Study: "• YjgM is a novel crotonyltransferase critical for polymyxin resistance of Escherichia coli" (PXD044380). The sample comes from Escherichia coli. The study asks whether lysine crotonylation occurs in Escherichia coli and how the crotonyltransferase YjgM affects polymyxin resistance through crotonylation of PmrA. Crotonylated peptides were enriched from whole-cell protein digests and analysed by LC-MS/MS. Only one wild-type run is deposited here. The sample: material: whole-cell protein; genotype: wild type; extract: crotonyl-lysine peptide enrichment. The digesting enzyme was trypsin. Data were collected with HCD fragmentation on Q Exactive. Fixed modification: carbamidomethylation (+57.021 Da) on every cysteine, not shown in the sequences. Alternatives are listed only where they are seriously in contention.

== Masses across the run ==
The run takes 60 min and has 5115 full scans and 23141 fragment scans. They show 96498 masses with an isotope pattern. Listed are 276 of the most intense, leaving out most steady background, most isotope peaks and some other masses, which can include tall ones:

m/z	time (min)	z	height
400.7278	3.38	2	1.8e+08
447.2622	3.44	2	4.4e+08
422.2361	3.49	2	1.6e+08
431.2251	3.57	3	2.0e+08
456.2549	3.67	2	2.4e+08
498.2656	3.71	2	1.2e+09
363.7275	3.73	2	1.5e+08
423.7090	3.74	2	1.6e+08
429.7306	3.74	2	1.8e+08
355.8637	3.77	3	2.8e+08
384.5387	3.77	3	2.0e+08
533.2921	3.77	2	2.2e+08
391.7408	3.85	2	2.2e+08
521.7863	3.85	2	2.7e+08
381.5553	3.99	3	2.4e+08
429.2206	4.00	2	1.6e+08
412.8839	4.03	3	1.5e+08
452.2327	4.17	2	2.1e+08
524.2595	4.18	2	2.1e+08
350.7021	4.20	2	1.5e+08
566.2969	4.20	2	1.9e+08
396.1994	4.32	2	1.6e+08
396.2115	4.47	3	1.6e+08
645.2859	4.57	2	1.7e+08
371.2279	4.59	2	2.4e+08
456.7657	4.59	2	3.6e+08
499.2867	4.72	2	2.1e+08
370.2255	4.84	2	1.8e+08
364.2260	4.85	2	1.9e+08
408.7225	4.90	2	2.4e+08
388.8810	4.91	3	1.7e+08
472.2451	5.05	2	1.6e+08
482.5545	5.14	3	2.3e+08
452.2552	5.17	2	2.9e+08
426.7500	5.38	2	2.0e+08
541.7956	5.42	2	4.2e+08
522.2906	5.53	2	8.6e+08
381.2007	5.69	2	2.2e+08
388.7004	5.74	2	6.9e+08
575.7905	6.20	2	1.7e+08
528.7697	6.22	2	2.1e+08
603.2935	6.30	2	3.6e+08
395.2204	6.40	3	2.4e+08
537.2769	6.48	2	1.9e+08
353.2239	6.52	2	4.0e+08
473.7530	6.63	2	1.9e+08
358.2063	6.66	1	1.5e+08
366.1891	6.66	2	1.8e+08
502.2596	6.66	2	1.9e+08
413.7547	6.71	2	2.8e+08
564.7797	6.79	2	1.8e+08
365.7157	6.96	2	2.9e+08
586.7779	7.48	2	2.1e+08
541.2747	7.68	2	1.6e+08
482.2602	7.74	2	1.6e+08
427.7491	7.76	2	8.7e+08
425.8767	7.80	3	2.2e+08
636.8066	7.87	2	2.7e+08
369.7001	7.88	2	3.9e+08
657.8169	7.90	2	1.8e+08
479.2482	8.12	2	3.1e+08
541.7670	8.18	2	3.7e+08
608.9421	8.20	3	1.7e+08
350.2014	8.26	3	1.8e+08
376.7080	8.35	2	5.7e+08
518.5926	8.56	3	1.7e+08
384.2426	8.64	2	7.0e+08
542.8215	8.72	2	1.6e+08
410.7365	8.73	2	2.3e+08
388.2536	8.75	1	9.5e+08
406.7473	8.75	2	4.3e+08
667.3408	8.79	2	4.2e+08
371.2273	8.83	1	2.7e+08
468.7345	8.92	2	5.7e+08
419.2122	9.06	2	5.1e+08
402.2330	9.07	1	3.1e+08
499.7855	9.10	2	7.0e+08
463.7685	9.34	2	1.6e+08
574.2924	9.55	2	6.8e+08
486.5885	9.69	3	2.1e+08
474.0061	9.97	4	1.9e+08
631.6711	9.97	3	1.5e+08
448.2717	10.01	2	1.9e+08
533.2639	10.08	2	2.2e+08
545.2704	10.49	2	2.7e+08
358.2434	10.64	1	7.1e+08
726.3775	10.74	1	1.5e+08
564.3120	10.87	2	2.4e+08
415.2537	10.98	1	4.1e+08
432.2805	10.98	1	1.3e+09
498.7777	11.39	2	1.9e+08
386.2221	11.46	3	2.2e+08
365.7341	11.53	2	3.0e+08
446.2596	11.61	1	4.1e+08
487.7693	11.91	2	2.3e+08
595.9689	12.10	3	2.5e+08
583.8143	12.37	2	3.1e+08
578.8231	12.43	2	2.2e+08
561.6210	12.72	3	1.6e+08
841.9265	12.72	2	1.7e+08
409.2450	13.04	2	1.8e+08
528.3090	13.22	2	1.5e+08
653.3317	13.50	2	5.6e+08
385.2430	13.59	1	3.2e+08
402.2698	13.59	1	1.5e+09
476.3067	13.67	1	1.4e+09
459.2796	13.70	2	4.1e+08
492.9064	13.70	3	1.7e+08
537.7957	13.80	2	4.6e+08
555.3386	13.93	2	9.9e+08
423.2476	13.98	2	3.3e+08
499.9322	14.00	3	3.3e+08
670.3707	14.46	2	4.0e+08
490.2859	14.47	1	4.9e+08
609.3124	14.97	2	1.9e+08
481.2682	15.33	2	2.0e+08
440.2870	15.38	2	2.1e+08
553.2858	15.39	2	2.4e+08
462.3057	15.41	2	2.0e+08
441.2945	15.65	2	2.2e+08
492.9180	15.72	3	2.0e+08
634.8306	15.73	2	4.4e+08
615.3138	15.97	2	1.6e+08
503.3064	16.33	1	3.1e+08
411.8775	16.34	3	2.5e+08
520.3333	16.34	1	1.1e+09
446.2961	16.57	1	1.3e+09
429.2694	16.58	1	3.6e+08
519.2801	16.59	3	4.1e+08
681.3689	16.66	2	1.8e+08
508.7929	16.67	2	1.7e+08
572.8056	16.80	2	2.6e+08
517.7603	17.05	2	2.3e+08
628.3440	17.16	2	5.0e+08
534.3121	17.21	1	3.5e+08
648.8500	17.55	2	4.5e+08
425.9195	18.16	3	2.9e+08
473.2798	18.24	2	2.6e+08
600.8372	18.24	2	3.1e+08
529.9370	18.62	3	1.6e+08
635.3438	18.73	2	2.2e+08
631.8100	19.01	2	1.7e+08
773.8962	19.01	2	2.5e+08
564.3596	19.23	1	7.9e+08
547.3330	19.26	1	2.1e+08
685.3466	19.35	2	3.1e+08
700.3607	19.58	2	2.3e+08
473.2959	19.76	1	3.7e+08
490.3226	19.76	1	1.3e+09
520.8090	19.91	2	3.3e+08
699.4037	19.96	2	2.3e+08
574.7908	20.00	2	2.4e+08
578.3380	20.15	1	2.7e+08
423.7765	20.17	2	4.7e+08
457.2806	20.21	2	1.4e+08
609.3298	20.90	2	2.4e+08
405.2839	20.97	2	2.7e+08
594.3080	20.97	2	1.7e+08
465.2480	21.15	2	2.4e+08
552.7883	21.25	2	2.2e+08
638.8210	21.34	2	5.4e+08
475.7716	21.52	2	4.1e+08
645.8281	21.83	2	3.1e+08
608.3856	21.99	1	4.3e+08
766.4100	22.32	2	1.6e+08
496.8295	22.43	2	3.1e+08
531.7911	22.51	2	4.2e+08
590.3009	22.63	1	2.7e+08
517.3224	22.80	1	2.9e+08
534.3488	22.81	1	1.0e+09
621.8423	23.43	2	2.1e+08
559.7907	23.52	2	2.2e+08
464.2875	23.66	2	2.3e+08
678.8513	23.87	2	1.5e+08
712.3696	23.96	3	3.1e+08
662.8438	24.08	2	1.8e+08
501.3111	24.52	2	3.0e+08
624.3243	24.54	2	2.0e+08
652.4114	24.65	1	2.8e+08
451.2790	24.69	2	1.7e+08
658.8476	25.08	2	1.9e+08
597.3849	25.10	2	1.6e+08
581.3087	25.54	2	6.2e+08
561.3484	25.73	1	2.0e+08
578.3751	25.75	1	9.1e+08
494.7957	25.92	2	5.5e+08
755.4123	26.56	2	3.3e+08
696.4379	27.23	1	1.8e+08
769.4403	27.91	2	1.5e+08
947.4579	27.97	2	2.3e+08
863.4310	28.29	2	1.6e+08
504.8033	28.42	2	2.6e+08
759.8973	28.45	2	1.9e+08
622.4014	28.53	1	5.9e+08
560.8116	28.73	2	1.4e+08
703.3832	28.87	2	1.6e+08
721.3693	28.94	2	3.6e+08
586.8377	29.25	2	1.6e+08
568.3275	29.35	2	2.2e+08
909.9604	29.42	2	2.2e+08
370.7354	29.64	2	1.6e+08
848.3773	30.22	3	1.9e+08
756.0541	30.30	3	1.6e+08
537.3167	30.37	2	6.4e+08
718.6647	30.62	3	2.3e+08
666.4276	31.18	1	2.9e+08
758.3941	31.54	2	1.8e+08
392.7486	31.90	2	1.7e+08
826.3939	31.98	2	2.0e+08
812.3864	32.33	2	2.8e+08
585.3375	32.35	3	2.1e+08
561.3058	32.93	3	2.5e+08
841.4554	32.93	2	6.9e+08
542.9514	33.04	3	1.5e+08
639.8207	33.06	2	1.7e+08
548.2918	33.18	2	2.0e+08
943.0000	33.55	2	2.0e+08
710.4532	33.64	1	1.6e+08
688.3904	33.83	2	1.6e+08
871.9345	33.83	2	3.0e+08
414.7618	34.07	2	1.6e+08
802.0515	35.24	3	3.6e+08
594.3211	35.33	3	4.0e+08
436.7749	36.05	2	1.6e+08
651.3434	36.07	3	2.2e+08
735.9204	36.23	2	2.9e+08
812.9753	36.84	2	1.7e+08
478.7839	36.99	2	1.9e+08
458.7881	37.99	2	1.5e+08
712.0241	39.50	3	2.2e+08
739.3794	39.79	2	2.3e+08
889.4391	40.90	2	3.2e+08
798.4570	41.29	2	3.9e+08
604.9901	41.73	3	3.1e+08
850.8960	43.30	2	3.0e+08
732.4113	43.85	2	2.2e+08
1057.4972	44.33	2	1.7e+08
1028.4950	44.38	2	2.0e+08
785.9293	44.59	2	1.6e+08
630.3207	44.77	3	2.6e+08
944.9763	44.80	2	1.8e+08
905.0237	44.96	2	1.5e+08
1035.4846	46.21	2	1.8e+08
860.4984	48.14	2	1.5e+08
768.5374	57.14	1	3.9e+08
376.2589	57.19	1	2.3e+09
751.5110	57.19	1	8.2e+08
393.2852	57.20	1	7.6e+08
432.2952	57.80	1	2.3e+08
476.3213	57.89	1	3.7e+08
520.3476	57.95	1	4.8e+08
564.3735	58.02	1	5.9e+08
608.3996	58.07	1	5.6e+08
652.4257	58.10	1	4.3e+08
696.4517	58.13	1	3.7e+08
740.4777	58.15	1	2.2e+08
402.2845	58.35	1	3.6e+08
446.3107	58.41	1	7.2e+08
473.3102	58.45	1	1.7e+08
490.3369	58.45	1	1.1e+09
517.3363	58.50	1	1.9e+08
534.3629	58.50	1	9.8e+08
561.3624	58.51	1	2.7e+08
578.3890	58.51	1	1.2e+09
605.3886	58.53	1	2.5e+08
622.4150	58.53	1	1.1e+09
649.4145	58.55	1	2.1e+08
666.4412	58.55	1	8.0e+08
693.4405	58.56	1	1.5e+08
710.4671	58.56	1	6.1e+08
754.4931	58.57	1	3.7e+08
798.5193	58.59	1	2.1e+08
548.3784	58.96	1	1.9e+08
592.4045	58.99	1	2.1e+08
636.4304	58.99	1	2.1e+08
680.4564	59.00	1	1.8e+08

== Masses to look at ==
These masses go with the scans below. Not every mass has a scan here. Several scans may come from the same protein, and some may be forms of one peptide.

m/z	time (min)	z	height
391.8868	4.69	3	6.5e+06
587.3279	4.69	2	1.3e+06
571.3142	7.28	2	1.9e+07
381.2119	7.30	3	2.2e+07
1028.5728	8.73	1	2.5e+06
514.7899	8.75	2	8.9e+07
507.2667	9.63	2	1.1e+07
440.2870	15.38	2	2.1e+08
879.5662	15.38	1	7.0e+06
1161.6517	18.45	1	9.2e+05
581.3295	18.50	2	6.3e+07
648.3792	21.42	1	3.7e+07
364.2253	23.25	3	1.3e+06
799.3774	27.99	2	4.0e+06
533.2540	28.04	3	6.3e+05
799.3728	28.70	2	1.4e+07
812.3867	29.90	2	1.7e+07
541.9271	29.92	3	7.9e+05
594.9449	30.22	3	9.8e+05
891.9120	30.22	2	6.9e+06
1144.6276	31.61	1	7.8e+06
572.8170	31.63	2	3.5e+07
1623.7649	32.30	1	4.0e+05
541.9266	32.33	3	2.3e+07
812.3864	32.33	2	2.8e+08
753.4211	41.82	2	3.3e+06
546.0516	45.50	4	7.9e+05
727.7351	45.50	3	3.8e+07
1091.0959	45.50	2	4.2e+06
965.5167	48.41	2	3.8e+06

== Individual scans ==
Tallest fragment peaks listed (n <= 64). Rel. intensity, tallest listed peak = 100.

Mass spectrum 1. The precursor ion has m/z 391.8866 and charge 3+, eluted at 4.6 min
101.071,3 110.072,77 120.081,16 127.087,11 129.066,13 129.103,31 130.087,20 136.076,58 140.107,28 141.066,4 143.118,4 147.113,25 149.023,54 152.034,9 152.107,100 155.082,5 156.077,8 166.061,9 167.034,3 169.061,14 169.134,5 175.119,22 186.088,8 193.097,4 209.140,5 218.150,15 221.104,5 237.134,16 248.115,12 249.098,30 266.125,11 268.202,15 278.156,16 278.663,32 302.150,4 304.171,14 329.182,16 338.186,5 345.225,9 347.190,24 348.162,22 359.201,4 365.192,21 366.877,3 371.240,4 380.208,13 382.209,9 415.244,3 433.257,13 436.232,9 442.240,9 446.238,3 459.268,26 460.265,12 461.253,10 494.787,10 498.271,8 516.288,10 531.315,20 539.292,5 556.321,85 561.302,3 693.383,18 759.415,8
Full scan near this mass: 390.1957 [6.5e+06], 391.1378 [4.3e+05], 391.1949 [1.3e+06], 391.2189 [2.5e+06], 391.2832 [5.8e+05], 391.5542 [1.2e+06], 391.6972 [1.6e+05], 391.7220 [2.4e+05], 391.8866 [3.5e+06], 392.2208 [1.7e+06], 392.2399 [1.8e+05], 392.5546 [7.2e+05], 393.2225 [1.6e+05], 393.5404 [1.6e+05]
Peptide call: GQK[+68.0262]VHPNGIR, firm, 99%
From: Small ribosomal subunit protein uS3 (rpsC, P0A7V5)
Ions assigned:
y5 556.321
Imm-H 110.072
y5^2 278.663
y4 459.268
y6^2 347.190
y1 175.119
y6 693.383
b2-NH3 169.061
internal K[+68.0262]VH 433.257
y8^2 494.787
y3 345.225
y4-NH3 442.240
b3 382.209
b2 186.088
y5-NH3 539.292
Imm-Q 101.071

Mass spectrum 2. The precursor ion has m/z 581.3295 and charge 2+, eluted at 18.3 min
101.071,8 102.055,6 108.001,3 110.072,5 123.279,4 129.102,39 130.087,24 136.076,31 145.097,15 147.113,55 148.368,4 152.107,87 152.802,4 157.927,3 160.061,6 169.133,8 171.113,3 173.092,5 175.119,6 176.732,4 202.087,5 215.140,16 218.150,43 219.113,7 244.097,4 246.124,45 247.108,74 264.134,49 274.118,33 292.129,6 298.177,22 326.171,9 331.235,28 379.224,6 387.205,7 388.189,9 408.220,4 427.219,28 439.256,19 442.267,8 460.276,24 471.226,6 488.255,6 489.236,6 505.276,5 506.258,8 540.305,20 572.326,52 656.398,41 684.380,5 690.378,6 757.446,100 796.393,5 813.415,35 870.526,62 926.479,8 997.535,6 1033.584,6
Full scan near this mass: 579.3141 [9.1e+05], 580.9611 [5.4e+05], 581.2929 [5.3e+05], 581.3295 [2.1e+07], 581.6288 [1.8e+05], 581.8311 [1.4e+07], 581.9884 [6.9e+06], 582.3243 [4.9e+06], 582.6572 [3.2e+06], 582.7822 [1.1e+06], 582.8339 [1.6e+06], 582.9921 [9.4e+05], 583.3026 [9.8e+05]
Peptide call: QYLTK[+68.0262]ELAK, firm, 99%
From: Small ribosomal subunit protein uS3 (rpsC, P0A7V5)
Ions assigned:
y6 757.446
y7 870.526
y1 147.113
parent-H2O^2 572.326
a2 264.134
y2 218.150
y5 656.398
y1-H2O 129.102
b6-H2O 813.415
b2-H2O 274.118
Imm-Y 136.076
internal TK[+68.0262]E 427.219
y3 331.235
y1-NH3 130.087
y4 460.276
internal TK[+68.0262] 298.177
internal LTK[+68.0262]E 540.305
internal K[+68.0262]EL 439.256
internal LT 215.140
internal K[+68.0262]E 326.171
b3-NH3 388.189
a1 101.071
b4 506.258
y4-H2O 442.267
b3-H2O 387.205
Imm-E 102.055
b4-NH3 489.236
b4-H2O 488.255
y8 1033.584
b8-H2O 997.535
y6^2 379.224
b2 292.129
b5-H2O 684.380

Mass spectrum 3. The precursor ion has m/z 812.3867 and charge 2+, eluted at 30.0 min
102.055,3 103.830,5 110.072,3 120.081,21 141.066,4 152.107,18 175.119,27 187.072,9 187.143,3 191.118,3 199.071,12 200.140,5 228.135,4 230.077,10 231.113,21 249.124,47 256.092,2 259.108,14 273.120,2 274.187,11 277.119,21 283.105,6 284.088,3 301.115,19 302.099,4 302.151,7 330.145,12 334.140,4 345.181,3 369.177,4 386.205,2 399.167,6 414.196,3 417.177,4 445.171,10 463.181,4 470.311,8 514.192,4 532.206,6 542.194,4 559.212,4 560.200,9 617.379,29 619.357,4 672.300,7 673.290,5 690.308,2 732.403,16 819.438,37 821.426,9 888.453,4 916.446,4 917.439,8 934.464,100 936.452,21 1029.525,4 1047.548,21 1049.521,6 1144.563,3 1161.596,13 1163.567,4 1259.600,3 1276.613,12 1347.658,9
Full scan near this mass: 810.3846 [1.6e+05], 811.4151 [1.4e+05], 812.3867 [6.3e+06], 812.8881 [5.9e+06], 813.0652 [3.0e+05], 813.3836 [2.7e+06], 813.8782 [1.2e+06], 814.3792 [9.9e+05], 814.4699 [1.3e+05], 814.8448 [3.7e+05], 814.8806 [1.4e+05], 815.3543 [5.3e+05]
Peptide call: EFADNLDSDFK[+68.0262]VR, firm, 99%
From: Small ribosomal subunit protein uS3 (rpsC, P0A7V5)
Ions assigned:
y7 934.464
a2 249.124
y6 819.438
y4 617.379
y1 175.119
Imm-F 120.081
b2 277.119
y8 1047.548
internal ADN 301.115
y5 732.403
b2-H2O 259.108
y9 1161.596
b3-H2O 330.145
y10 1276.613
y2 274.187
internal DN 230.077
b4-H2O 445.171
b5-NH3 560.200
y11 1347.658
internal AD 187.072
y3 470.311
y7-NH3 917.439
b6-H2O 672.300
internal NL-CO 200.140
b6-NH3 673.290
b5-H2O 559.212
y7-H2O 916.446
internal NL 228.135
b4 463.181
y8-H2O 1029.525
internal FAD 334.140
y9-NH3 1144.563
internal ADNL 414.196
y10-NH3 1259.600
a1 102.055
b6 690.308

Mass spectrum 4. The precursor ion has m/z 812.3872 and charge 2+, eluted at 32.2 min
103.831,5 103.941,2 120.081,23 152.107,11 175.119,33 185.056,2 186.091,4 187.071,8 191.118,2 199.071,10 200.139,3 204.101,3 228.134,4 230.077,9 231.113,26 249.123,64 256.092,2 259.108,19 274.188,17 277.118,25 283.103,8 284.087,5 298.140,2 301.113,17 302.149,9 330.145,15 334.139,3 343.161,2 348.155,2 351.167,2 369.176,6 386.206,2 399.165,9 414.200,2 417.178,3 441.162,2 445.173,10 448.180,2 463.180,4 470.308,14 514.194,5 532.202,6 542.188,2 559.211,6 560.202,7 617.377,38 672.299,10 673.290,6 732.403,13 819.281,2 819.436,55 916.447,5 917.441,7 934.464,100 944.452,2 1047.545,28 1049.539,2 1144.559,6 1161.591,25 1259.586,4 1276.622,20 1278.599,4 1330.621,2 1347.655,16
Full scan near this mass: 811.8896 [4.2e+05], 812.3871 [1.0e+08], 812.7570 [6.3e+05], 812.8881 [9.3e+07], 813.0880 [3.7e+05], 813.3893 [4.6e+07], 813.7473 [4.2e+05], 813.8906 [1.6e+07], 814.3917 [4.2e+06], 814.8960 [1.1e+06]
The same precursor as scan 3, but 2 min later. Shared peaks include that scan's y4, y5, y6, y7, y8, y9, y10 and y11.
Peptide call: EFADNLDSDFK[+68.0262]VR, firm, 99%
From: Small ribosomal subunit protein uS3 (rpsC, P0A7V5)
Ions assigned:
y7 934.464
a2 249.123
y6 819.436
y4 617.377
y1 175.119
y8 1047.545
b2 277.118
y9 1161.591
Imm-F 120.081
y10 1276.622
b2-H2O 259.108
y2 274.188
internal ADN 301.113
y11 1347.655
b3-H2O 330.145
y3 470.308
y5 732.403
b6-H2O 672.299
b4-H2O 445.173
internal DN 230.077
internal AD 187.071
b5-NH3 560.202
y7-NH3 917.441
y9-NH3 1144.559
b5-H2O 559.211
y7-H2O 916.447
y10-NH3 1259.586
b4 463.180
internal NL 228.134
internal FAD 334.139
internal NL-CO 200.139
b3 348.155
internal DNL 343.161
internal FADN 448.180
internal ADNL 414.200
y11-NH3 1330.621

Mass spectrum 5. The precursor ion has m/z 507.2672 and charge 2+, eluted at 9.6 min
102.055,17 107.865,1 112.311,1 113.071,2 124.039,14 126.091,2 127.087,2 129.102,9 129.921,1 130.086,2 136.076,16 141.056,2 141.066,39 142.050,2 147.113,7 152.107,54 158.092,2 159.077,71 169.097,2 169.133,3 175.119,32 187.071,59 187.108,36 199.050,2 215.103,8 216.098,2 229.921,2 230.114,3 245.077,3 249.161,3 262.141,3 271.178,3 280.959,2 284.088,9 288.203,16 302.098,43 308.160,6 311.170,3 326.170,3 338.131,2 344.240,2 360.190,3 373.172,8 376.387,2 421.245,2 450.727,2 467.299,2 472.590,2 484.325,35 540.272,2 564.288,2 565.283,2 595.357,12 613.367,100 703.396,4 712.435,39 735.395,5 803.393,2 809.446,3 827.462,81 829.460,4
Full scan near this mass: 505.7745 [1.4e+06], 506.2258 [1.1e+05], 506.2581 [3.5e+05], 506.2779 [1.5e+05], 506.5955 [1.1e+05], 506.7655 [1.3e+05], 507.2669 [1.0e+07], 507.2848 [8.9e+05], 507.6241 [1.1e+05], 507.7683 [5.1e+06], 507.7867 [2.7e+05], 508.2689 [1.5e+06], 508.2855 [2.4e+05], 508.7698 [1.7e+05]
Peptide call: GEDVEK[+68.0262]LR, firm, 99%
From: Small ribosomal subunit protein uS3 (rpsC, P0A7V5)
Ions assigned:
y4 613.367
y6 827.462
a2 159.077
b2 187.071
b3 302.098
y5 712.435
internal DV-CO 187.108
y3 484.325
y1 175.119
Imm-E 102.055
y2 288.203
y4-H2O 595.357
b3-H2O 284.088
internal DV 215.103
internal EK[+68.0262]-H2O 308.160
internal ED 245.077
y2-NH3 271.178
internal EK[+68.0262] 326.170
y6-H2O 809.446
y3-NH3 467.299
y1-NH3 158.092

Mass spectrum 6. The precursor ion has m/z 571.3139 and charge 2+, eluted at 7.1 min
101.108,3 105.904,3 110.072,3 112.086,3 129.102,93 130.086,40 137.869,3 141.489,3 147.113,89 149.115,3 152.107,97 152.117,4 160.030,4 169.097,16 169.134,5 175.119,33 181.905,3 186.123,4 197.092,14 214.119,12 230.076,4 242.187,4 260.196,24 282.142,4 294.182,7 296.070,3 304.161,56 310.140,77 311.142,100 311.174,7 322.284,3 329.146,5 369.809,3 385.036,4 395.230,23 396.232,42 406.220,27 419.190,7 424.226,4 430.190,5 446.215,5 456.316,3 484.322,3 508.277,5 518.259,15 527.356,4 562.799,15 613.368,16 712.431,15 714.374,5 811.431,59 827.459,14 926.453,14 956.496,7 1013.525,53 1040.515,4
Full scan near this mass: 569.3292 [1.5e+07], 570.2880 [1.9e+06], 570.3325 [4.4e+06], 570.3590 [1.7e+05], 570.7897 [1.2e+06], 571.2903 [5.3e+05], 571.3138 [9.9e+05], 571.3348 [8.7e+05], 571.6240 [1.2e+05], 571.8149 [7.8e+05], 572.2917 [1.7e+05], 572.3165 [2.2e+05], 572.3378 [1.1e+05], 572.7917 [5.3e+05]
Against scan 5, this peptide measures about 128.09 Da heavier. Recurring here: scan 5's y1, y3, y4, y5 and y6. Moved by the same mass: scan 5's b3 to 430.190 (b4 here).
Peptide call: KGEDVEK[+68.0262]LR, firm, 99%
From: Small ribosomal subunit protein uS3 (rpsC, P0A7V5)
Ions assigned:
y8 1013.525
y1 175.119
y4 613.368
b2-NH3 169.097
y5 712.431
parent-NH3^2 562.799
y6 827.459
y7 956.496
b4 430.190
b2 186.123
y3 484.322
Imm-R-NH3 112.086
a1 101.108

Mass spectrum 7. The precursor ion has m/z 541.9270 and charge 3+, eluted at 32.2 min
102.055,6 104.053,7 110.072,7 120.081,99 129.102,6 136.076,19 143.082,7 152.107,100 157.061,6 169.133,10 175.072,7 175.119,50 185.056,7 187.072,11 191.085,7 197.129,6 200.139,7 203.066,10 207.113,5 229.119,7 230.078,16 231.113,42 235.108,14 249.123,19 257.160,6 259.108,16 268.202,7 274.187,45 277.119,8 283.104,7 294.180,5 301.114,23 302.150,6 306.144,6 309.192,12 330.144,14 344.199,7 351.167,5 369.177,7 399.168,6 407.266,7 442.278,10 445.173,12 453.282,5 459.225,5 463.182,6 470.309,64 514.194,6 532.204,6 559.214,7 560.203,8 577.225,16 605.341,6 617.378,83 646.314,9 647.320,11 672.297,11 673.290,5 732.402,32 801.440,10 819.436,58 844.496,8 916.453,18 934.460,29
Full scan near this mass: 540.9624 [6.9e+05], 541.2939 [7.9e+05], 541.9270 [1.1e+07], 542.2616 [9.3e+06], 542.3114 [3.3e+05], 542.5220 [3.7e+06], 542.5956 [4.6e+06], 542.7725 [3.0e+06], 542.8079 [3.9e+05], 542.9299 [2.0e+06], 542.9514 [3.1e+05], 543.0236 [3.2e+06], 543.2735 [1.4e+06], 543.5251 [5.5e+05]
Same neutral mass as scan 3, in a different charge state, but 2 min later. The peaks in common include scan 3's b4, y1, y2, y3, y4, y5, y6 and y7.
Peptide call: EFADNLDSDFK[+68.0262]VR, firm, 99%
From: Small ribosomal subunit protein uS3 (rpsC, P0A7V5)
Ions assigned:
Imm-F 120.081
y4 617.378
y3 470.309
y6 819.436
y1 175.119
y2 274.187
y5 732.402
y7 934.460
internal ADN 301.114
a2 249.123
y7-H2O 916.453
internal DN 230.078
b2-H2O 259.108
b5 577.225
b3-H2O 330.144
y4^2 309.192
b4-H2O 445.173
internal AD 187.072
b6-H2O 672.297
internal DS 203.066
b5-NH3 560.203
b2 277.119
internal DS-CO 175.072
b5-H2O 559.214
internal LD 229.119
internal DS-H2O 185.056
internal FK[+68.0262] 344.199
b4 463.182
y2-NH3 257.160
a1 102.055
y3-NH3 453.282
y7-NH3^2 459.225

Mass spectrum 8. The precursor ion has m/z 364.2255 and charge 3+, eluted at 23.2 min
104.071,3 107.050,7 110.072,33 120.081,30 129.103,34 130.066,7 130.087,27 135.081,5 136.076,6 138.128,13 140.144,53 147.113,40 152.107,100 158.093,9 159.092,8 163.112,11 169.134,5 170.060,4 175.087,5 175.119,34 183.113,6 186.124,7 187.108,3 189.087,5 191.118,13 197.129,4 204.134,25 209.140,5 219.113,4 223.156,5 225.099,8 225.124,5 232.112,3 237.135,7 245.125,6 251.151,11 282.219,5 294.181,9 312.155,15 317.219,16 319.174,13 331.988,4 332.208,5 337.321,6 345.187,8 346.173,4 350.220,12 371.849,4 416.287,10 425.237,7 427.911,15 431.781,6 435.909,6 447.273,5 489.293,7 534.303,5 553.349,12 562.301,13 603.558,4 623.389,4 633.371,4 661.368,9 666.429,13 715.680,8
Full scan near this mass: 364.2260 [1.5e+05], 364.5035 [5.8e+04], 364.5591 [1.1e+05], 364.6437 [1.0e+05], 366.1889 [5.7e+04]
Peptide call: LDK[+68.0262]LHVLGK, firm, 99%
From: Quinone-dependent D-lactate dehydrogenase (dld, P06149)
Ions assigned:
y1 147.113
y1-H2O 129.103
Imm-H 110.072
y1-NH3 130.087
y2 204.134
y3 317.219
internal DK[+68.0262]LH 562.301
y6 666.429
internal LHV 350.220
y5 553.349
y4 416.287
b3 425.237
y8^2 489.293
y2-H2O 186.124
y7^2 431.781
internal K[+68.0262]LH 447.273
y2-NH3 187.108

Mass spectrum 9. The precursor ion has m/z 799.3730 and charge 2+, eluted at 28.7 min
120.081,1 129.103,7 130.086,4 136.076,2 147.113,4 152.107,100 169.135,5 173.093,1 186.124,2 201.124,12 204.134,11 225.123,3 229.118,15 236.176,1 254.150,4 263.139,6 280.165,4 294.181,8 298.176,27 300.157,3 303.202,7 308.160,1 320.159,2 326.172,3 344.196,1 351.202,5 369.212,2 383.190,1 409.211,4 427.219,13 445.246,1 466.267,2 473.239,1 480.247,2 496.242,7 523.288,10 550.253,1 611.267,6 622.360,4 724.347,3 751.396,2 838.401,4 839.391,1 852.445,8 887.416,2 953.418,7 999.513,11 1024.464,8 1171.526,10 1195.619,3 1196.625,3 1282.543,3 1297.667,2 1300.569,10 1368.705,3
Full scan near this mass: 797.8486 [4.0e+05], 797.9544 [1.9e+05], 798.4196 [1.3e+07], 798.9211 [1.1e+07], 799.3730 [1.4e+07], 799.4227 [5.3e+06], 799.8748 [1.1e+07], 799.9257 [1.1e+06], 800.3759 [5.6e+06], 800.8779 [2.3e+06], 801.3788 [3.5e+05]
Peptide call: TK[+68.0262]EFADNLDSDFK, good, 90%
From: Small ribosomal subunit protein uS3 (rpsC, P0A7V5)
Ions assigned:
b2 298.176
b3 427.219
y10 1171.526
y11 1300.569
y9 1024.464
y2 294.181
y1-H2O 129.103
y8 953.418
y4 496.242
y5 611.267
y1 147.113
y7 838.401
y1-NH3 130.086
b2-H2O 280.165
y3 409.211
y6 724.347
Imm-F 120.081
internal K[+68.0262]EF 473.239

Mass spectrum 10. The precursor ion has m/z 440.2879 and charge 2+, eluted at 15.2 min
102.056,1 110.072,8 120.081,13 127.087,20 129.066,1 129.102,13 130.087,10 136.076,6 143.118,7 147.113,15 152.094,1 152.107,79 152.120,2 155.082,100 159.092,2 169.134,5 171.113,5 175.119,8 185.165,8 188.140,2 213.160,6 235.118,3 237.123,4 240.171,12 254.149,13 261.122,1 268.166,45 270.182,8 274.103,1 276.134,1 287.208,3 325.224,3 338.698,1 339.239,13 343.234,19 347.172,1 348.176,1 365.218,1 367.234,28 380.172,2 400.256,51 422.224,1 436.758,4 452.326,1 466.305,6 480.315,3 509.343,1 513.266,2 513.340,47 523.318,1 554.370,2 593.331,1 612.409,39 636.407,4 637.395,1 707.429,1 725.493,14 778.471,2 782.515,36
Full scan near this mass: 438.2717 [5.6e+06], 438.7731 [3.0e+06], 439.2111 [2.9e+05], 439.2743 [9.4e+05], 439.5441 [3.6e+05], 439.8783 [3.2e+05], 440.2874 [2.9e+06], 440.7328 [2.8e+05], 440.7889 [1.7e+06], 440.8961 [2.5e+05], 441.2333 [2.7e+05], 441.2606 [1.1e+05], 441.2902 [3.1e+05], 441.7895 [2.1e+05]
Peptide call: PGIVIGK[+68.0262]K, good, 90%
From: Small ribosomal subunit protein uS3 (rpsC, P0A7V5)
Ions assigned:
b2 155.082
y3 400.256
y4 513.340
b3 268.166
y5 612.409
y7 782.515
b4 367.234
a2 127.087
y2 343.234
y1 147.113
y6 725.493
y1-H2O 129.102
a4 339.239
internal GK[+68.0262] 254.149
a3 240.171
y1-NH3 130.087
internal IV-CO 185.165
internal GIV 270.182
internal GI-CO 143.118
internal VIGK[+68.0262] 466.305
internal IV 213.160
internal GI 171.113
y2-H2O 325.224
b5 480.315
a5 452.326

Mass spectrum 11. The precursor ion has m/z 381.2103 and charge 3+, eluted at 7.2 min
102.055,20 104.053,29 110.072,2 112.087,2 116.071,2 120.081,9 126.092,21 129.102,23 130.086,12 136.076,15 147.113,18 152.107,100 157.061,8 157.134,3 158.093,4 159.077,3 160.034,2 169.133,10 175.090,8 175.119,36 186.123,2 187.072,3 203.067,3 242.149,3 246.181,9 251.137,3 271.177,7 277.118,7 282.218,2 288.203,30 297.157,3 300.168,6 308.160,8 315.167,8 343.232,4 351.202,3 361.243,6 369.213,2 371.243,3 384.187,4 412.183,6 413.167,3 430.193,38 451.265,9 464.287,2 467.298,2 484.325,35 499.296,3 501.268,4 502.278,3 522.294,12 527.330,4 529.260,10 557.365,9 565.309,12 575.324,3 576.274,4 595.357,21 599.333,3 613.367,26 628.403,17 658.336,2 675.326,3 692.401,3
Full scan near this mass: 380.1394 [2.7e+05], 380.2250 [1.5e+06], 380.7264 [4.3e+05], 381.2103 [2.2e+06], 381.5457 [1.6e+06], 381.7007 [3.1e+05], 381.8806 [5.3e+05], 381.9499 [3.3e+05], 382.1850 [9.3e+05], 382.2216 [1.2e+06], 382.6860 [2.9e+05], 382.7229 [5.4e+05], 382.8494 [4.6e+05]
Same neutral mass as scan 6, at another charge and at about the same time. Shared peaks include scan 6's b2, b4, y1, y3 and y4.
Peptide call: KGEDVEK[+68.0262]LR, firm, 99%
From: Small ribosomal subunit protein uS3 (rpsC, P0A7V5)
Ions assigned:
b4 430.193
y1 175.119
y3 484.325
y2 288.203
y4 613.367
y4-H2O 595.357
Imm-E 102.055
b5 529.260
b3 315.167
y2-NH3 271.177
b4-H2O 412.183
y1-NH3 158.093
a5 501.268
b4-NH3 413.167
b3-H2O 297.157
b2 186.123
y3-NH3 467.298
Imm-R-NH3 112.087

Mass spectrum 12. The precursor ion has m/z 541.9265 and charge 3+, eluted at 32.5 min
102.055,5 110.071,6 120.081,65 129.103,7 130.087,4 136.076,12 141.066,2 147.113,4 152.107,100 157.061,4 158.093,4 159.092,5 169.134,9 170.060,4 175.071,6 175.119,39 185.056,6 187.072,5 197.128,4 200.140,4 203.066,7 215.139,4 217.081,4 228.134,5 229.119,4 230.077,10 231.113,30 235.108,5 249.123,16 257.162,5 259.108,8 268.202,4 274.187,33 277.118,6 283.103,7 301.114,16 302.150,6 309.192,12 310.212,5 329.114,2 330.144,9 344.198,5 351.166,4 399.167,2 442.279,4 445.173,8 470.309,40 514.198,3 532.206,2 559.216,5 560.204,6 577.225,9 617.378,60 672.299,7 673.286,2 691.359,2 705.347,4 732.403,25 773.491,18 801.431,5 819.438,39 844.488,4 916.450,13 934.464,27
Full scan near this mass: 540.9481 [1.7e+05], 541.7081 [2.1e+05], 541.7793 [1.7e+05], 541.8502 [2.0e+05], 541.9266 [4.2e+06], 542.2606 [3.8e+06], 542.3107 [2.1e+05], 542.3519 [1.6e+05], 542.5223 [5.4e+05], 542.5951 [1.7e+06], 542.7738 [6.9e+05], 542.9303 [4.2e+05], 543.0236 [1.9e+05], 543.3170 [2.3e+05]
Same neutral mass as scan 3, in a different charge state, but 2 min later. Recurring here: scan 3's b2, y1, y2, y3, y4, y5, y6 and y7.
Peptide call: EFADNLDSDFK[+68.0262]VR, firm, 99%
From: Small ribosomal subunit protein uS3 (rpsC, P0A7V5)
Ions assigned:
Imm-F 120.081
y4 617.378
y3 470.309
y6 819.438
y1 175.119
y2 274.187
y7 934.464
y5 732.403
a2 249.123
internal ADN 301.114
y7-H2O 916.450
y4^2 309.192
internal DN 230.077
b3-H2O 330.144
b5 577.225
b2-H2O 259.108
b4-H2O 445.173
b6-H2O 672.299
internal DS 203.066
b2 277.118
b5-NH3 560.204
internal DS-H2O 185.056
internal DS-CO 175.071
a1 102.055
internal FK[+68.0262] 344.198
y6-H2O 801.431
y2-NH3 257.162
b5-H2O 559.216
internal AD 187.072
internal NL 228.134
internal NL-CO 200.140
y1-NH3 158.093
internal LD 229.119
b6-NH3 673.286

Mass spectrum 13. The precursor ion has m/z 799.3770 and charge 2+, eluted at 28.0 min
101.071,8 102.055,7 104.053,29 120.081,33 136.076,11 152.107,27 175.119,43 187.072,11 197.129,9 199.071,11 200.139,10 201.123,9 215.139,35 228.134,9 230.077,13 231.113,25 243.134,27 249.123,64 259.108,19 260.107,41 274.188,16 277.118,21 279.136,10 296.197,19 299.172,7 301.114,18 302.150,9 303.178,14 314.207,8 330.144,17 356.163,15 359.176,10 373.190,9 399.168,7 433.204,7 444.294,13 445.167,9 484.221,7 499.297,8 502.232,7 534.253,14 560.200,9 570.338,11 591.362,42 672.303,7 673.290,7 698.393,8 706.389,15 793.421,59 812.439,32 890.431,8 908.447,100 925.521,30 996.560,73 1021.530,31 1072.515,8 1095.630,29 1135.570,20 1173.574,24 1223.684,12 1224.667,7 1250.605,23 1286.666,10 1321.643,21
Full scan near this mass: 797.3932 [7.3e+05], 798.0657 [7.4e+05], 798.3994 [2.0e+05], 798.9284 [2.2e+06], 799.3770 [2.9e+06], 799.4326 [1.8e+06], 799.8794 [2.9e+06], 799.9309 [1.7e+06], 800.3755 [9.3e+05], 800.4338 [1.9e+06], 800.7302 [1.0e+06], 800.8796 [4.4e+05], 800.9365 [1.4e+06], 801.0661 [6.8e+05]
Relative to scan 12, the neutral mass is about 26.02 Da lighter. The peaks in common include that scan's b2, y1 and y2. Shifted by that mass: scan 12's y3 to 444.294, y4 to 591.362, y5 to 706.389, y6 to 793.421, y7 to 908.447.
Peptide call: EFADNLDSDFK[+42.0106]VR, good, 90%
From: Small ribosomal subunit protein uS3 (rpsC, P0A7V5)
Ions assigned:
y7 908.447
a2 249.123
y6 793.421
y1 175.119
y4 591.362
Imm-F 120.081
y8 1021.530
y10 1250.605
b2 277.118
y11 1321.643
y9 1135.570
b2-H2O 259.108
internal ADN 301.114
b3-H2O 330.144
y2 274.188
y5 706.389
internal DN 230.077
y3 444.294
internal AD 187.072
internal NL-CO 200.139
b4-H2O 445.167
internal NL 228.134
b5-NH3 560.200
y7-H2O 890.431
b6-H2O 672.303
a1 102.055
b6-NH3 673.290

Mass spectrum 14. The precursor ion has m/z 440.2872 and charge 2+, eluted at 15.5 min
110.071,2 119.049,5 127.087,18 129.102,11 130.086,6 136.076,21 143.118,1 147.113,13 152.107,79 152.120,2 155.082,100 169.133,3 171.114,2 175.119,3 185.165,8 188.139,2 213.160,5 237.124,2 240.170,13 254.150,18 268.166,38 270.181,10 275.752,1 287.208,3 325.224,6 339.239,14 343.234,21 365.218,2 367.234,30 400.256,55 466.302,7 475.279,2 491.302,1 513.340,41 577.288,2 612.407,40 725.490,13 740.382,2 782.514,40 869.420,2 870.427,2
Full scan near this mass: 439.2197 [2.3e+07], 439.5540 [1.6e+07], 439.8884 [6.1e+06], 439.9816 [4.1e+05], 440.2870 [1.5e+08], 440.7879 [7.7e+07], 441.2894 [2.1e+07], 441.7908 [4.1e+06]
The same precursor as scan 10 and at about the same time. Shared peaks include scan 10's b4, y1, y2, y3, y4, y5, y6 and y7.
Peptide call: PGIVIGK[+68.0262]K, good, 90%
From: Small ribosomal subunit protein uS3 (rpsC, P0A7V5)
Ions assigned:
b2 155.082
y3 400.256
y4 513.340
y5 612.407
y7 782.514
b3 268.166
b4 367.234
y2 343.234
internal GK[+68.0262] 254.150
a2 127.087
a4 339.239
a3 240.170
y1 147.113
y6 725.490
y1-H2O 129.102
internal GIV 270.181
internal IV-CO 185.165
internal VIGK[+68.0262] 466.302
y2-H2O 325.224
y1-NH3 130.086
internal IV 213.160
internal GI 171.114
internal GI-CO 143.118

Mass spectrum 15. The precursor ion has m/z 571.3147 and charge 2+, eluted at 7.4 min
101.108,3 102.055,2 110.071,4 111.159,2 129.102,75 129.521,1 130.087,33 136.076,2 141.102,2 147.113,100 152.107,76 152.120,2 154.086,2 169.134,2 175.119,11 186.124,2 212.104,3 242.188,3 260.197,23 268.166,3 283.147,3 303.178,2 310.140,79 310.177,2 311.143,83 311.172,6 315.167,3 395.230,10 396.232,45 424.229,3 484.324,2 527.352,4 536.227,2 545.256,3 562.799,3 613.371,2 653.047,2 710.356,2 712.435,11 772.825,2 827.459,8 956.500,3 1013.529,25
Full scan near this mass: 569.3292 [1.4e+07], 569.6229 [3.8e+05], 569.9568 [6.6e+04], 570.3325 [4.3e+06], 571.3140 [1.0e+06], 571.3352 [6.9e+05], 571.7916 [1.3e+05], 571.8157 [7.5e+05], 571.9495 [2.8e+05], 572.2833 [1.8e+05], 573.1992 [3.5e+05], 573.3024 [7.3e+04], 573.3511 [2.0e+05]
Same neutral mass and time as scan 6, whose b2, y3, y4, y5, y6, y7 and y8 recur. So it is probably the same peptide, although on its own this scan gives no match.
Peptide call: no confident match

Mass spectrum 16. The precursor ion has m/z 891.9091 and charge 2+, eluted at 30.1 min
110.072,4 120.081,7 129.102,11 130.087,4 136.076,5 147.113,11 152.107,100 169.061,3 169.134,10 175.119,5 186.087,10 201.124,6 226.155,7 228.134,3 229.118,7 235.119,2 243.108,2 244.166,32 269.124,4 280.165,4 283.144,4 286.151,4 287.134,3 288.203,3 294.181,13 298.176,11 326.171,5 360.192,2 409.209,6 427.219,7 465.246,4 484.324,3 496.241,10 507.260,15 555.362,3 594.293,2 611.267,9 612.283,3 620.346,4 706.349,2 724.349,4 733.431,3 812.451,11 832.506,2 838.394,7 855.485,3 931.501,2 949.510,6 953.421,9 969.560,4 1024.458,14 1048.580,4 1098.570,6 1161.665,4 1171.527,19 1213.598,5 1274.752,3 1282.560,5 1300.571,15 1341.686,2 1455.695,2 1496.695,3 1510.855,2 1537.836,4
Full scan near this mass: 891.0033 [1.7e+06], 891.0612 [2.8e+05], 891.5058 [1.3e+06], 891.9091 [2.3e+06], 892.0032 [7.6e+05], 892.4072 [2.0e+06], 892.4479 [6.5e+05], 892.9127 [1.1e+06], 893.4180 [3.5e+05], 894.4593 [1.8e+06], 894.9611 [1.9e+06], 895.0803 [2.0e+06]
Against scan 9, this peptide measures about 185.07 Da heavier. Recurring here: scan 9's y4, y5, y6, y7, y8, y9, y10 and y11.
Peptide call: ANTK[+68.0262]EFADNLDSDFK, good, 90%
From: Small ribosomal subunit protein uS3 (rpsC, P0A7V5)
Ions assigned:
y10 1171.527
y11 1300.571
y9 1024.458
y2 294.181
y1 147.113
y1-H2O 129.102
y4 496.241
b2 186.087
y8 953.421
y5 611.267
y7 838.394
internal TK[+68.0262]E 427.219
Imm-F 120.081
y3 409.209
y11-H2O 1282.560
b3-H2O 269.124
y6 724.349
b4-H2O 465.246
y1-NH3 130.087
b3 287.134
y12 1496.695
b2-NH3 169.061
b5-H2O 594.293

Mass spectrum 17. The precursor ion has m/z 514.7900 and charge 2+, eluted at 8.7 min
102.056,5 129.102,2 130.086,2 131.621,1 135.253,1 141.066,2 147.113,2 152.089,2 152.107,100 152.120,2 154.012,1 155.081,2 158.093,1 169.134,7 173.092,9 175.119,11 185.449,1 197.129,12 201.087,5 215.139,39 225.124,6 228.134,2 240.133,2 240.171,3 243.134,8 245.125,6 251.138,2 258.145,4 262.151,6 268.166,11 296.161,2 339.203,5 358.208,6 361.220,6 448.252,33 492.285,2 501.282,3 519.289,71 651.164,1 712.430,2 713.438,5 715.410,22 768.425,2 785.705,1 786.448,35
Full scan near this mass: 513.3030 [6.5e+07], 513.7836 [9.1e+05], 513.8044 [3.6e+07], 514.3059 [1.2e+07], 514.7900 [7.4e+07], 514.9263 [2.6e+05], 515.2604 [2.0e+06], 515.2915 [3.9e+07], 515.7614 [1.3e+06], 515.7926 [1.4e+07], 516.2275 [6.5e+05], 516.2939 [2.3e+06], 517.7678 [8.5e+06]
Peptide call: ELAK[+68.0262]ASVSR, firm, 99%
From: Small ribosomal subunit protein uS3 (rpsC, P0A7V5)
Ions assigned:
y5 519.289
a2 215.139
y7 786.448
y4 448.252
y6 715.410
internal AK[+68.0262] 268.166
y1 175.119
b2 243.134
b2-H2O 225.124
y2-NH3 245.125
y3 361.220
y2 262.151
y6^2 358.208
a1 102.056
internal AK[+68.0262]A 339.203
internal ASV 258.145
internal AK[+68.0262]-CO 240.171
y5-H2O 501.282
b4-H2O 492.285
b3-H2O 296.161
internal ASV-H2O 240.133
y1-NH3 158.093

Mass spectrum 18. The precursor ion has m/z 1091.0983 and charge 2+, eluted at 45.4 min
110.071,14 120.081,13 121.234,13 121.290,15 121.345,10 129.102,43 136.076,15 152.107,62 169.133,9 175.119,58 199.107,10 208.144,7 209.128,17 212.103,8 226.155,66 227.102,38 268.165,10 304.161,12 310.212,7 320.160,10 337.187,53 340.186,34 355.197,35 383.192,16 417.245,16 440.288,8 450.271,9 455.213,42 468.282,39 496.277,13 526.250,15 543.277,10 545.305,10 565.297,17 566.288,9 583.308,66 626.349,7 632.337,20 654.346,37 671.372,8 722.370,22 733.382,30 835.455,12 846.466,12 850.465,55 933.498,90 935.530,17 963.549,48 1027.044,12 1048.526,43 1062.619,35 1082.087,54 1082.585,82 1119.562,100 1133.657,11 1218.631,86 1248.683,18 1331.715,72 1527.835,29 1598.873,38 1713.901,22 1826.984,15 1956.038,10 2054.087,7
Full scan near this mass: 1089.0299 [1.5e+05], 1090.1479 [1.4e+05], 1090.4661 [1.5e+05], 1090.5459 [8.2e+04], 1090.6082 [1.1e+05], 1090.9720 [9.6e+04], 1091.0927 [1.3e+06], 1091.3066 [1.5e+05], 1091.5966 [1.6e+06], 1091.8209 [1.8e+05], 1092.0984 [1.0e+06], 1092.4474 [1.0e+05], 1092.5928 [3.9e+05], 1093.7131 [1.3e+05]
Peptide call: KPELDAK[+68.0262]LVADSITSQLER, good, 90%
From: Small ribosomal subunit protein uS3 (rpsC, P0A7V5)
Ions assigned:
y10 1119.562
y8 933.498
y11 1218.631
parent-NH3^2 1082.585
y12 1331.715
b2 226.155
b5 583.308
y1 175.119
b7 850.465
parent-H2O^2 1082.087
b3-H2O 337.187
b8 963.549
y9 1048.526
internal PELD 455.213
b4 468.282
y14 1598.873
internal PE 227.102
b6 654.346
b3 355.197
b9 1062.619
internal PEL 340.186
y6 733.382
y13 1527.835
internal PELDAK[+68.0262] 722.370
y15 1713.901
y5 632.337
b11 1248.683
b5-H2O 565.297
b2-NH3 209.128
internal DAK[+68.0262] 383.192
y3 417.245
internal PELDA 526.250
y16 1826.984
internal LDAK[+68.0262] 496.277
y18^2 1027.044
y2 304.161
y7 846.466
b10 1133.657
y4 545.305
internal PE-CO 199.107
y17 1956.038
internal AK[+68.0262] 268.165
b4-H2O 450.271
a4 440.288
a6 626.349
b2-H2O 208.144
internal K[+68.0262]L 310.212

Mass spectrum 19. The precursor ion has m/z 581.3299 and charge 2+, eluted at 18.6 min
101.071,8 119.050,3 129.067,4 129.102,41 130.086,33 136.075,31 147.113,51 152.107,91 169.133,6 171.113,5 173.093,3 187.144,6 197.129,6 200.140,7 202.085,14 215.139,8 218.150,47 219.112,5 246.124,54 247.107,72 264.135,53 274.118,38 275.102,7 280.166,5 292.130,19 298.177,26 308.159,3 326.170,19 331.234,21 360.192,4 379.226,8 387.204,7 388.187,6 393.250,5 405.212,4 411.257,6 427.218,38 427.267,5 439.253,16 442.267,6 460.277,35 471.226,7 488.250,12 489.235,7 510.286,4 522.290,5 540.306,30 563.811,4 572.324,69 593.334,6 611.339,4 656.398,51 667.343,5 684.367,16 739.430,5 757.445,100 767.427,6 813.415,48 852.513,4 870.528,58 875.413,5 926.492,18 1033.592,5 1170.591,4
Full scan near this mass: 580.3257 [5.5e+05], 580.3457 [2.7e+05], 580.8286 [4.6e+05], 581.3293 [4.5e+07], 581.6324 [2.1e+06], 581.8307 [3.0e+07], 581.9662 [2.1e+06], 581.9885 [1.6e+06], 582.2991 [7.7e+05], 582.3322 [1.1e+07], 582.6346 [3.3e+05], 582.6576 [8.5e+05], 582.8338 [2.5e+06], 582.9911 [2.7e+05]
The same precursor as scan 2 and at about the same time. Recurring here: scan 2's y2, y3, y4, y5, y6, y6^2, y7 and y8.
Peptide call: QYLTK[+68.0262]ELAK, firm, 99%
From: Small ribosomal subunit protein uS3 (rpsC, P0A7V5)
Ions assigned:
y6 757.445
parent-H2O^2 572.324
y7 870.528
a2 264.135
y1 147.113
y5 656.398
b6-H2O 813.415
y2 218.150
y1-H2O 129.102
internal TK[+68.0262]E 427.218
b2-H2O 274.118
y4 460.277
y1-NH3 130.086
Imm-Y 136.075
internal LTK[+68.0262]E 540.306
internal TK[+68.0262] 298.177
y3 331.234
b2 292.130
internal K[+68.0262]E 326.170
b7-H2O 926.492
internal K[+68.0262]EL 439.253
b5-H2O 684.367
b4-H2O 488.250
y6^2 379.226
a1 101.071
internal LT 215.139
b4-NH3 489.235
y2-H2O 200.140
b3-H2O 387.204
b2-NH3 275.102
y4-H2O 442.267
b3-NH3 388.187
internal LT-H2O 197.129
internal LTK[+68.0262] 411.257
internal LT-CO 187.144
y8 1033.592
internal LTK[+68.0262]-H2O 393.250
internal TK[+68.0262]-H2O 280.166
y6-H2O 739.430
b3 405.212
y7-H2O 852.513
internal K[+68.0262]E-H2O 308.159

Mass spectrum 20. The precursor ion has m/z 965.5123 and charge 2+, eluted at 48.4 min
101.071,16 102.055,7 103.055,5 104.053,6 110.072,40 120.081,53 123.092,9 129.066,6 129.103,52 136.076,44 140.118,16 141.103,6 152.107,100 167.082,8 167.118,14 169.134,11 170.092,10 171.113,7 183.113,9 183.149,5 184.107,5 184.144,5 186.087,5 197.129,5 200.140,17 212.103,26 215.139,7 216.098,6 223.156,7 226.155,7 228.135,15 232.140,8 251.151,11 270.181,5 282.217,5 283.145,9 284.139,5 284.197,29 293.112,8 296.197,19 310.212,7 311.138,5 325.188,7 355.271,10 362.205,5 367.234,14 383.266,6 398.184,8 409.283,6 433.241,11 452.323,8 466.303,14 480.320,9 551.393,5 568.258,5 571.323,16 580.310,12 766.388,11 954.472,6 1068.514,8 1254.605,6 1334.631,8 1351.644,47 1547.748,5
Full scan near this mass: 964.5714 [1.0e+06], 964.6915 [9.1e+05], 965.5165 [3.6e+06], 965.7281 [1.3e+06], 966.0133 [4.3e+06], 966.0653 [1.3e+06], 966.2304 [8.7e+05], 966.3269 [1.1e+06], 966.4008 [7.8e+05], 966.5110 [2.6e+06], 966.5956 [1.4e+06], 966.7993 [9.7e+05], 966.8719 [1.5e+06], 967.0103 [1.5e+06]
Peptide call: LGIVK[+68.0262]PWNSTWFANTK, firm, 99%
From: Small ribosomal subunit protein uS3 (rpsC, P0A7V5)
Ions assigned:
Imm-F 120.081
y1-H2O 129.103
y11 1351.644
b3 284.197
internal GIVK[+68.0262] 466.303
y5 580.310
y4 433.241
y6 766.388
a4 355.271
y9 1068.514
internal PWN 398.184
y11-NH3 1334.631
b2 171.113
internal IVK[+68.0262] 409.283
b4 383.266
y10 1254.605
y8 954.472
y3 362.205
internal GIV 270.181

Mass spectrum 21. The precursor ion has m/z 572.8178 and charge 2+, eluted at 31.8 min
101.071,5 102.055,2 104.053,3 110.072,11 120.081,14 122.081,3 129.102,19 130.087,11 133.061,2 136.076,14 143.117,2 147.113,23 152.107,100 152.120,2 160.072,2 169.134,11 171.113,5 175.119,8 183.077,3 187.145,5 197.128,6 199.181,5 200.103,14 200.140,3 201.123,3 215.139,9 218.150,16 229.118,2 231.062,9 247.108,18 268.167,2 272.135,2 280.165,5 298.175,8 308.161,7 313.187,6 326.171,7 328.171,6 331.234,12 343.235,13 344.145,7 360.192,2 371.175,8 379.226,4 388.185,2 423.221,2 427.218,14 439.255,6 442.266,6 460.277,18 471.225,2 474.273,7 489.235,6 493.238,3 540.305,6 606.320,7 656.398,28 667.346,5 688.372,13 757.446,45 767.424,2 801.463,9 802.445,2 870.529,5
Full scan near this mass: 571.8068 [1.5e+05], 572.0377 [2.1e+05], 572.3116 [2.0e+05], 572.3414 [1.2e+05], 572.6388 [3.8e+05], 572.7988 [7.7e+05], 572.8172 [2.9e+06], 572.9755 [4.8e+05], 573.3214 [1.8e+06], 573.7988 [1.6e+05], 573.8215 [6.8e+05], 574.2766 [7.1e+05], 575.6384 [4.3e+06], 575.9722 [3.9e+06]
Compared with scan 2, this peptide measures about 17.02 Da lighter. Shared peaks include that scan's y1, y2, y3, y4, y5, y6, y6^2 and y7. Moved by the same mass: that scan's b4 to 489.235.
Peptide call: [-17.0265]-QYLTK[+68.0262]ELAK, firm, 99%
From: Small ribosomal subunit protein uS3 (rpsC, P0A7V5)
Ions assigned:
y6 757.446
y5 656.398
y1 147.113
y1-H2O 129.102
y4 460.277
a2 247.108
y2 218.150
Imm-Y 136.076
internal TK[+68.0262]E 427.218
y3 331.234
y1-NH3 130.087
internal LTK[+68.0262]E 540.305
internal K[+68.0262]EL 439.255
y4-H2O 442.266
b4 489.235
Imm-Q 101.071
y7 870.529
b5-H2O 667.346
y6^2 379.226
y2-H2O 200.140
y2-NH3 201.123
b3 388.185
b4-H2O 471.225
a3 360.192
Imm-E 102.055

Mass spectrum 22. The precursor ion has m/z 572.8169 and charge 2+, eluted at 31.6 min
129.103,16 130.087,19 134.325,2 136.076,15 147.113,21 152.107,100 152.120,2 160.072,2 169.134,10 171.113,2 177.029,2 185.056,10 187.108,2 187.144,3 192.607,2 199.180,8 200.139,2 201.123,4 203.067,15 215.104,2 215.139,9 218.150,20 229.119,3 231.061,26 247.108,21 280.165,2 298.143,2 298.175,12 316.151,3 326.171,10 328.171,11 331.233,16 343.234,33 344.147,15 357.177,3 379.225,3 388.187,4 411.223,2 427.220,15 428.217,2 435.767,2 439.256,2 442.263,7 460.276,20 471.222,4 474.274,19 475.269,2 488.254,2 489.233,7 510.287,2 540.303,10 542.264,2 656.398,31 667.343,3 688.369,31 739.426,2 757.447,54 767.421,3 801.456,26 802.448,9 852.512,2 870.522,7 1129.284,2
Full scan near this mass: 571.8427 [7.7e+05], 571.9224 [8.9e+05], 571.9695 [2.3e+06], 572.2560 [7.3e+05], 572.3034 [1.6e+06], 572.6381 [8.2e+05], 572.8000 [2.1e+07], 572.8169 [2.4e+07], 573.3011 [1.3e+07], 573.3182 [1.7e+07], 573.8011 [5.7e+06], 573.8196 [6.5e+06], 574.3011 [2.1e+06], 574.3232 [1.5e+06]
The same precursor as scan 21 and at about the same time. The peaks in common include that scan's y1, y2, y3, y4, y5, y6, y6^2 and y7.
Peptide call: [-17.0265]-QYLTK[+68.0262]ELAK, firm, 99%
From: Small ribosomal subunit protein uS3 (rpsC, P0A7V5)
Ions assigned:
y6 757.447
y5 656.398
y1 147.113
a2 247.108
y2 218.150
y4 460.276
y1-NH3 130.087
y1-H2O 129.103
y3 331.233
Imm-Y 136.076
internal TK[+68.0262]E 427.220
internal LTK[+68.0262]E 540.303
y7 870.522
y4-H2O 442.263
b4 489.233
b4-H2O 471.222
b3 388.187
y2-NH3 201.123
y6^2 379.225
b5-H2O 667.343
y2-H2O 200.139
y6-H2O 739.426
y7-H2O 852.512
internal K[+68.0262]EL 439.256
y7^2 435.767

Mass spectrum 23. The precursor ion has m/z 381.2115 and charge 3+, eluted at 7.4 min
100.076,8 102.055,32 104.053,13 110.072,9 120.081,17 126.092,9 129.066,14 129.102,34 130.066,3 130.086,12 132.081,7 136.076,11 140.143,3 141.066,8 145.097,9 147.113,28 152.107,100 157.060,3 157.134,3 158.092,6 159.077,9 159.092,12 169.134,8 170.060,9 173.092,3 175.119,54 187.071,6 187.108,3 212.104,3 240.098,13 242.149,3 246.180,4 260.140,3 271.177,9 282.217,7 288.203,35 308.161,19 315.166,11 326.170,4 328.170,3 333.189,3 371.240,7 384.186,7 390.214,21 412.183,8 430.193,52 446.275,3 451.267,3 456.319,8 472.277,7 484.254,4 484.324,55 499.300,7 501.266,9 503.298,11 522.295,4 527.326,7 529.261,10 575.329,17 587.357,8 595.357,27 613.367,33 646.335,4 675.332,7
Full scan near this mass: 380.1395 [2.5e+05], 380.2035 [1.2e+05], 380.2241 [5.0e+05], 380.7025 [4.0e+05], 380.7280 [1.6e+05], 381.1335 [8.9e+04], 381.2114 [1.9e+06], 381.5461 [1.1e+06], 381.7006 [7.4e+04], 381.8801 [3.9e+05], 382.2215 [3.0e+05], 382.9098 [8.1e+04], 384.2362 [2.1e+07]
Same neutral mass as scan 6, at another charge and at about the same time. Shared peaks include that scan's b4, y1, y3 and y4.
Peptide call: KGEDVEK[+68.0262]LR, firm, 99%
From: Small ribosomal subunit protein uS3 (rpsC, P0A7V5)
Ions assigned:
y3 484.324
y1 175.119
b4 430.193
y2 288.203
y4 613.367
Imm-E 102.055
y4-H2O 595.357
b3 315.166
b5 529.261
y2-NH3 271.177
a5 501.266
b4-H2O 412.183
y1-NH3 158.092
b8^2 484.254

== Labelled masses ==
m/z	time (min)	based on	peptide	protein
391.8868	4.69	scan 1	GQK[+68.0262]VHPNGIR	rpsC
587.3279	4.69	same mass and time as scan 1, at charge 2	GQK[+68.0262]VHPNGIR	rpsC
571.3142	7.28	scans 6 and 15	KGEDVEK[+68.0262]LR	rpsC
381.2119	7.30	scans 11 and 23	KGEDVEK[+68.0262]LR	rpsC
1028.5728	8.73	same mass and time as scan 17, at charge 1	ELAK[+68.0262]ASVSR	rpsC
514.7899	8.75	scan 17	ELAK[+68.0262]ASVSR	rpsC
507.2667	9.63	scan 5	GEDVEK[+68.0262]LR	rpsC
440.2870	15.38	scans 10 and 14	PGIVIGK[+68.0262]K	rpsC
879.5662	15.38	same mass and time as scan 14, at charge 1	PGIVIGK[+68.0262]K	rpsC
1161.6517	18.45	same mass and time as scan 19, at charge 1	QYLTK[+68.0262]ELAK	rpsC
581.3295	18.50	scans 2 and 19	QYLTK[+68.0262]ELAK	rpsC
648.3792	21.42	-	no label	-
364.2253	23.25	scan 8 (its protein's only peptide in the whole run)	LDK[+68.0262]LHVLGK	dld (rests on one peptide)
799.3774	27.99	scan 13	EFADNLDSDFK[+42.0106]VR	rpsC
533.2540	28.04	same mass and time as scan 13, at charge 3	EFADNLDSDFK[+42.0106]VR	rpsC
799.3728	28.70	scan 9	TK[+68.0262]EFADNLDSDFK	rpsC
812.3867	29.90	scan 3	EFADNLDSDFK[+68.0262]VR	rpsC
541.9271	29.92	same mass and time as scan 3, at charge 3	EFADNLDSDFK[+68.0262]VR	rpsC
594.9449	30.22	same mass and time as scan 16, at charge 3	ANTK[+68.0262]EFADNLDSDFK	rpsC
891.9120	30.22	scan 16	ANTK[+68.0262]EFADNLDSDFK	rpsC
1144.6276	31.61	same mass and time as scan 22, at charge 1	[-17.0265]-QYLTK[+68.0262]ELAK	rpsC
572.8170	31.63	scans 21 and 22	[-17.0265]-QYLTK[+68.0262]ELAK	rpsC
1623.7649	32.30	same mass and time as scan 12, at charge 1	EFADNLDSDFK[+68.0262]VR	rpsC
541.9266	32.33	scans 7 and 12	EFADNLDSDFK[+68.0262]VR	rpsC
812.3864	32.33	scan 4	EFADNLDSDFK[+68.0262]VR	rpsC
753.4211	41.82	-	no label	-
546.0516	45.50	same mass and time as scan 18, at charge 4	KPELDAK[+68.0262]LVADSITSQLER	rpsC
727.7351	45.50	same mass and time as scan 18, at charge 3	KPELDAK[+68.0262]LVADSITSQLER	rpsC
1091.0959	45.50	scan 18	KPELDAK[+68.0262]LVADSITSQLER	rpsC
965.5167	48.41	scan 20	LGIVK[+68.0262]PWNSTWFANTK	rpsC

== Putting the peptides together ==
- Scans 1, 2, 3, 4, 5, 6, 7, 9, 10, 11, 12, 13, 14, 16, 17, 18, 19, 20, 21, 22 and 23: 11 peptides of Small ribosomal subunit protein uS3 (rpsC, P0A7V5). These scans cover residues 2-54, 73-88 and 108-126 of its 233 residues.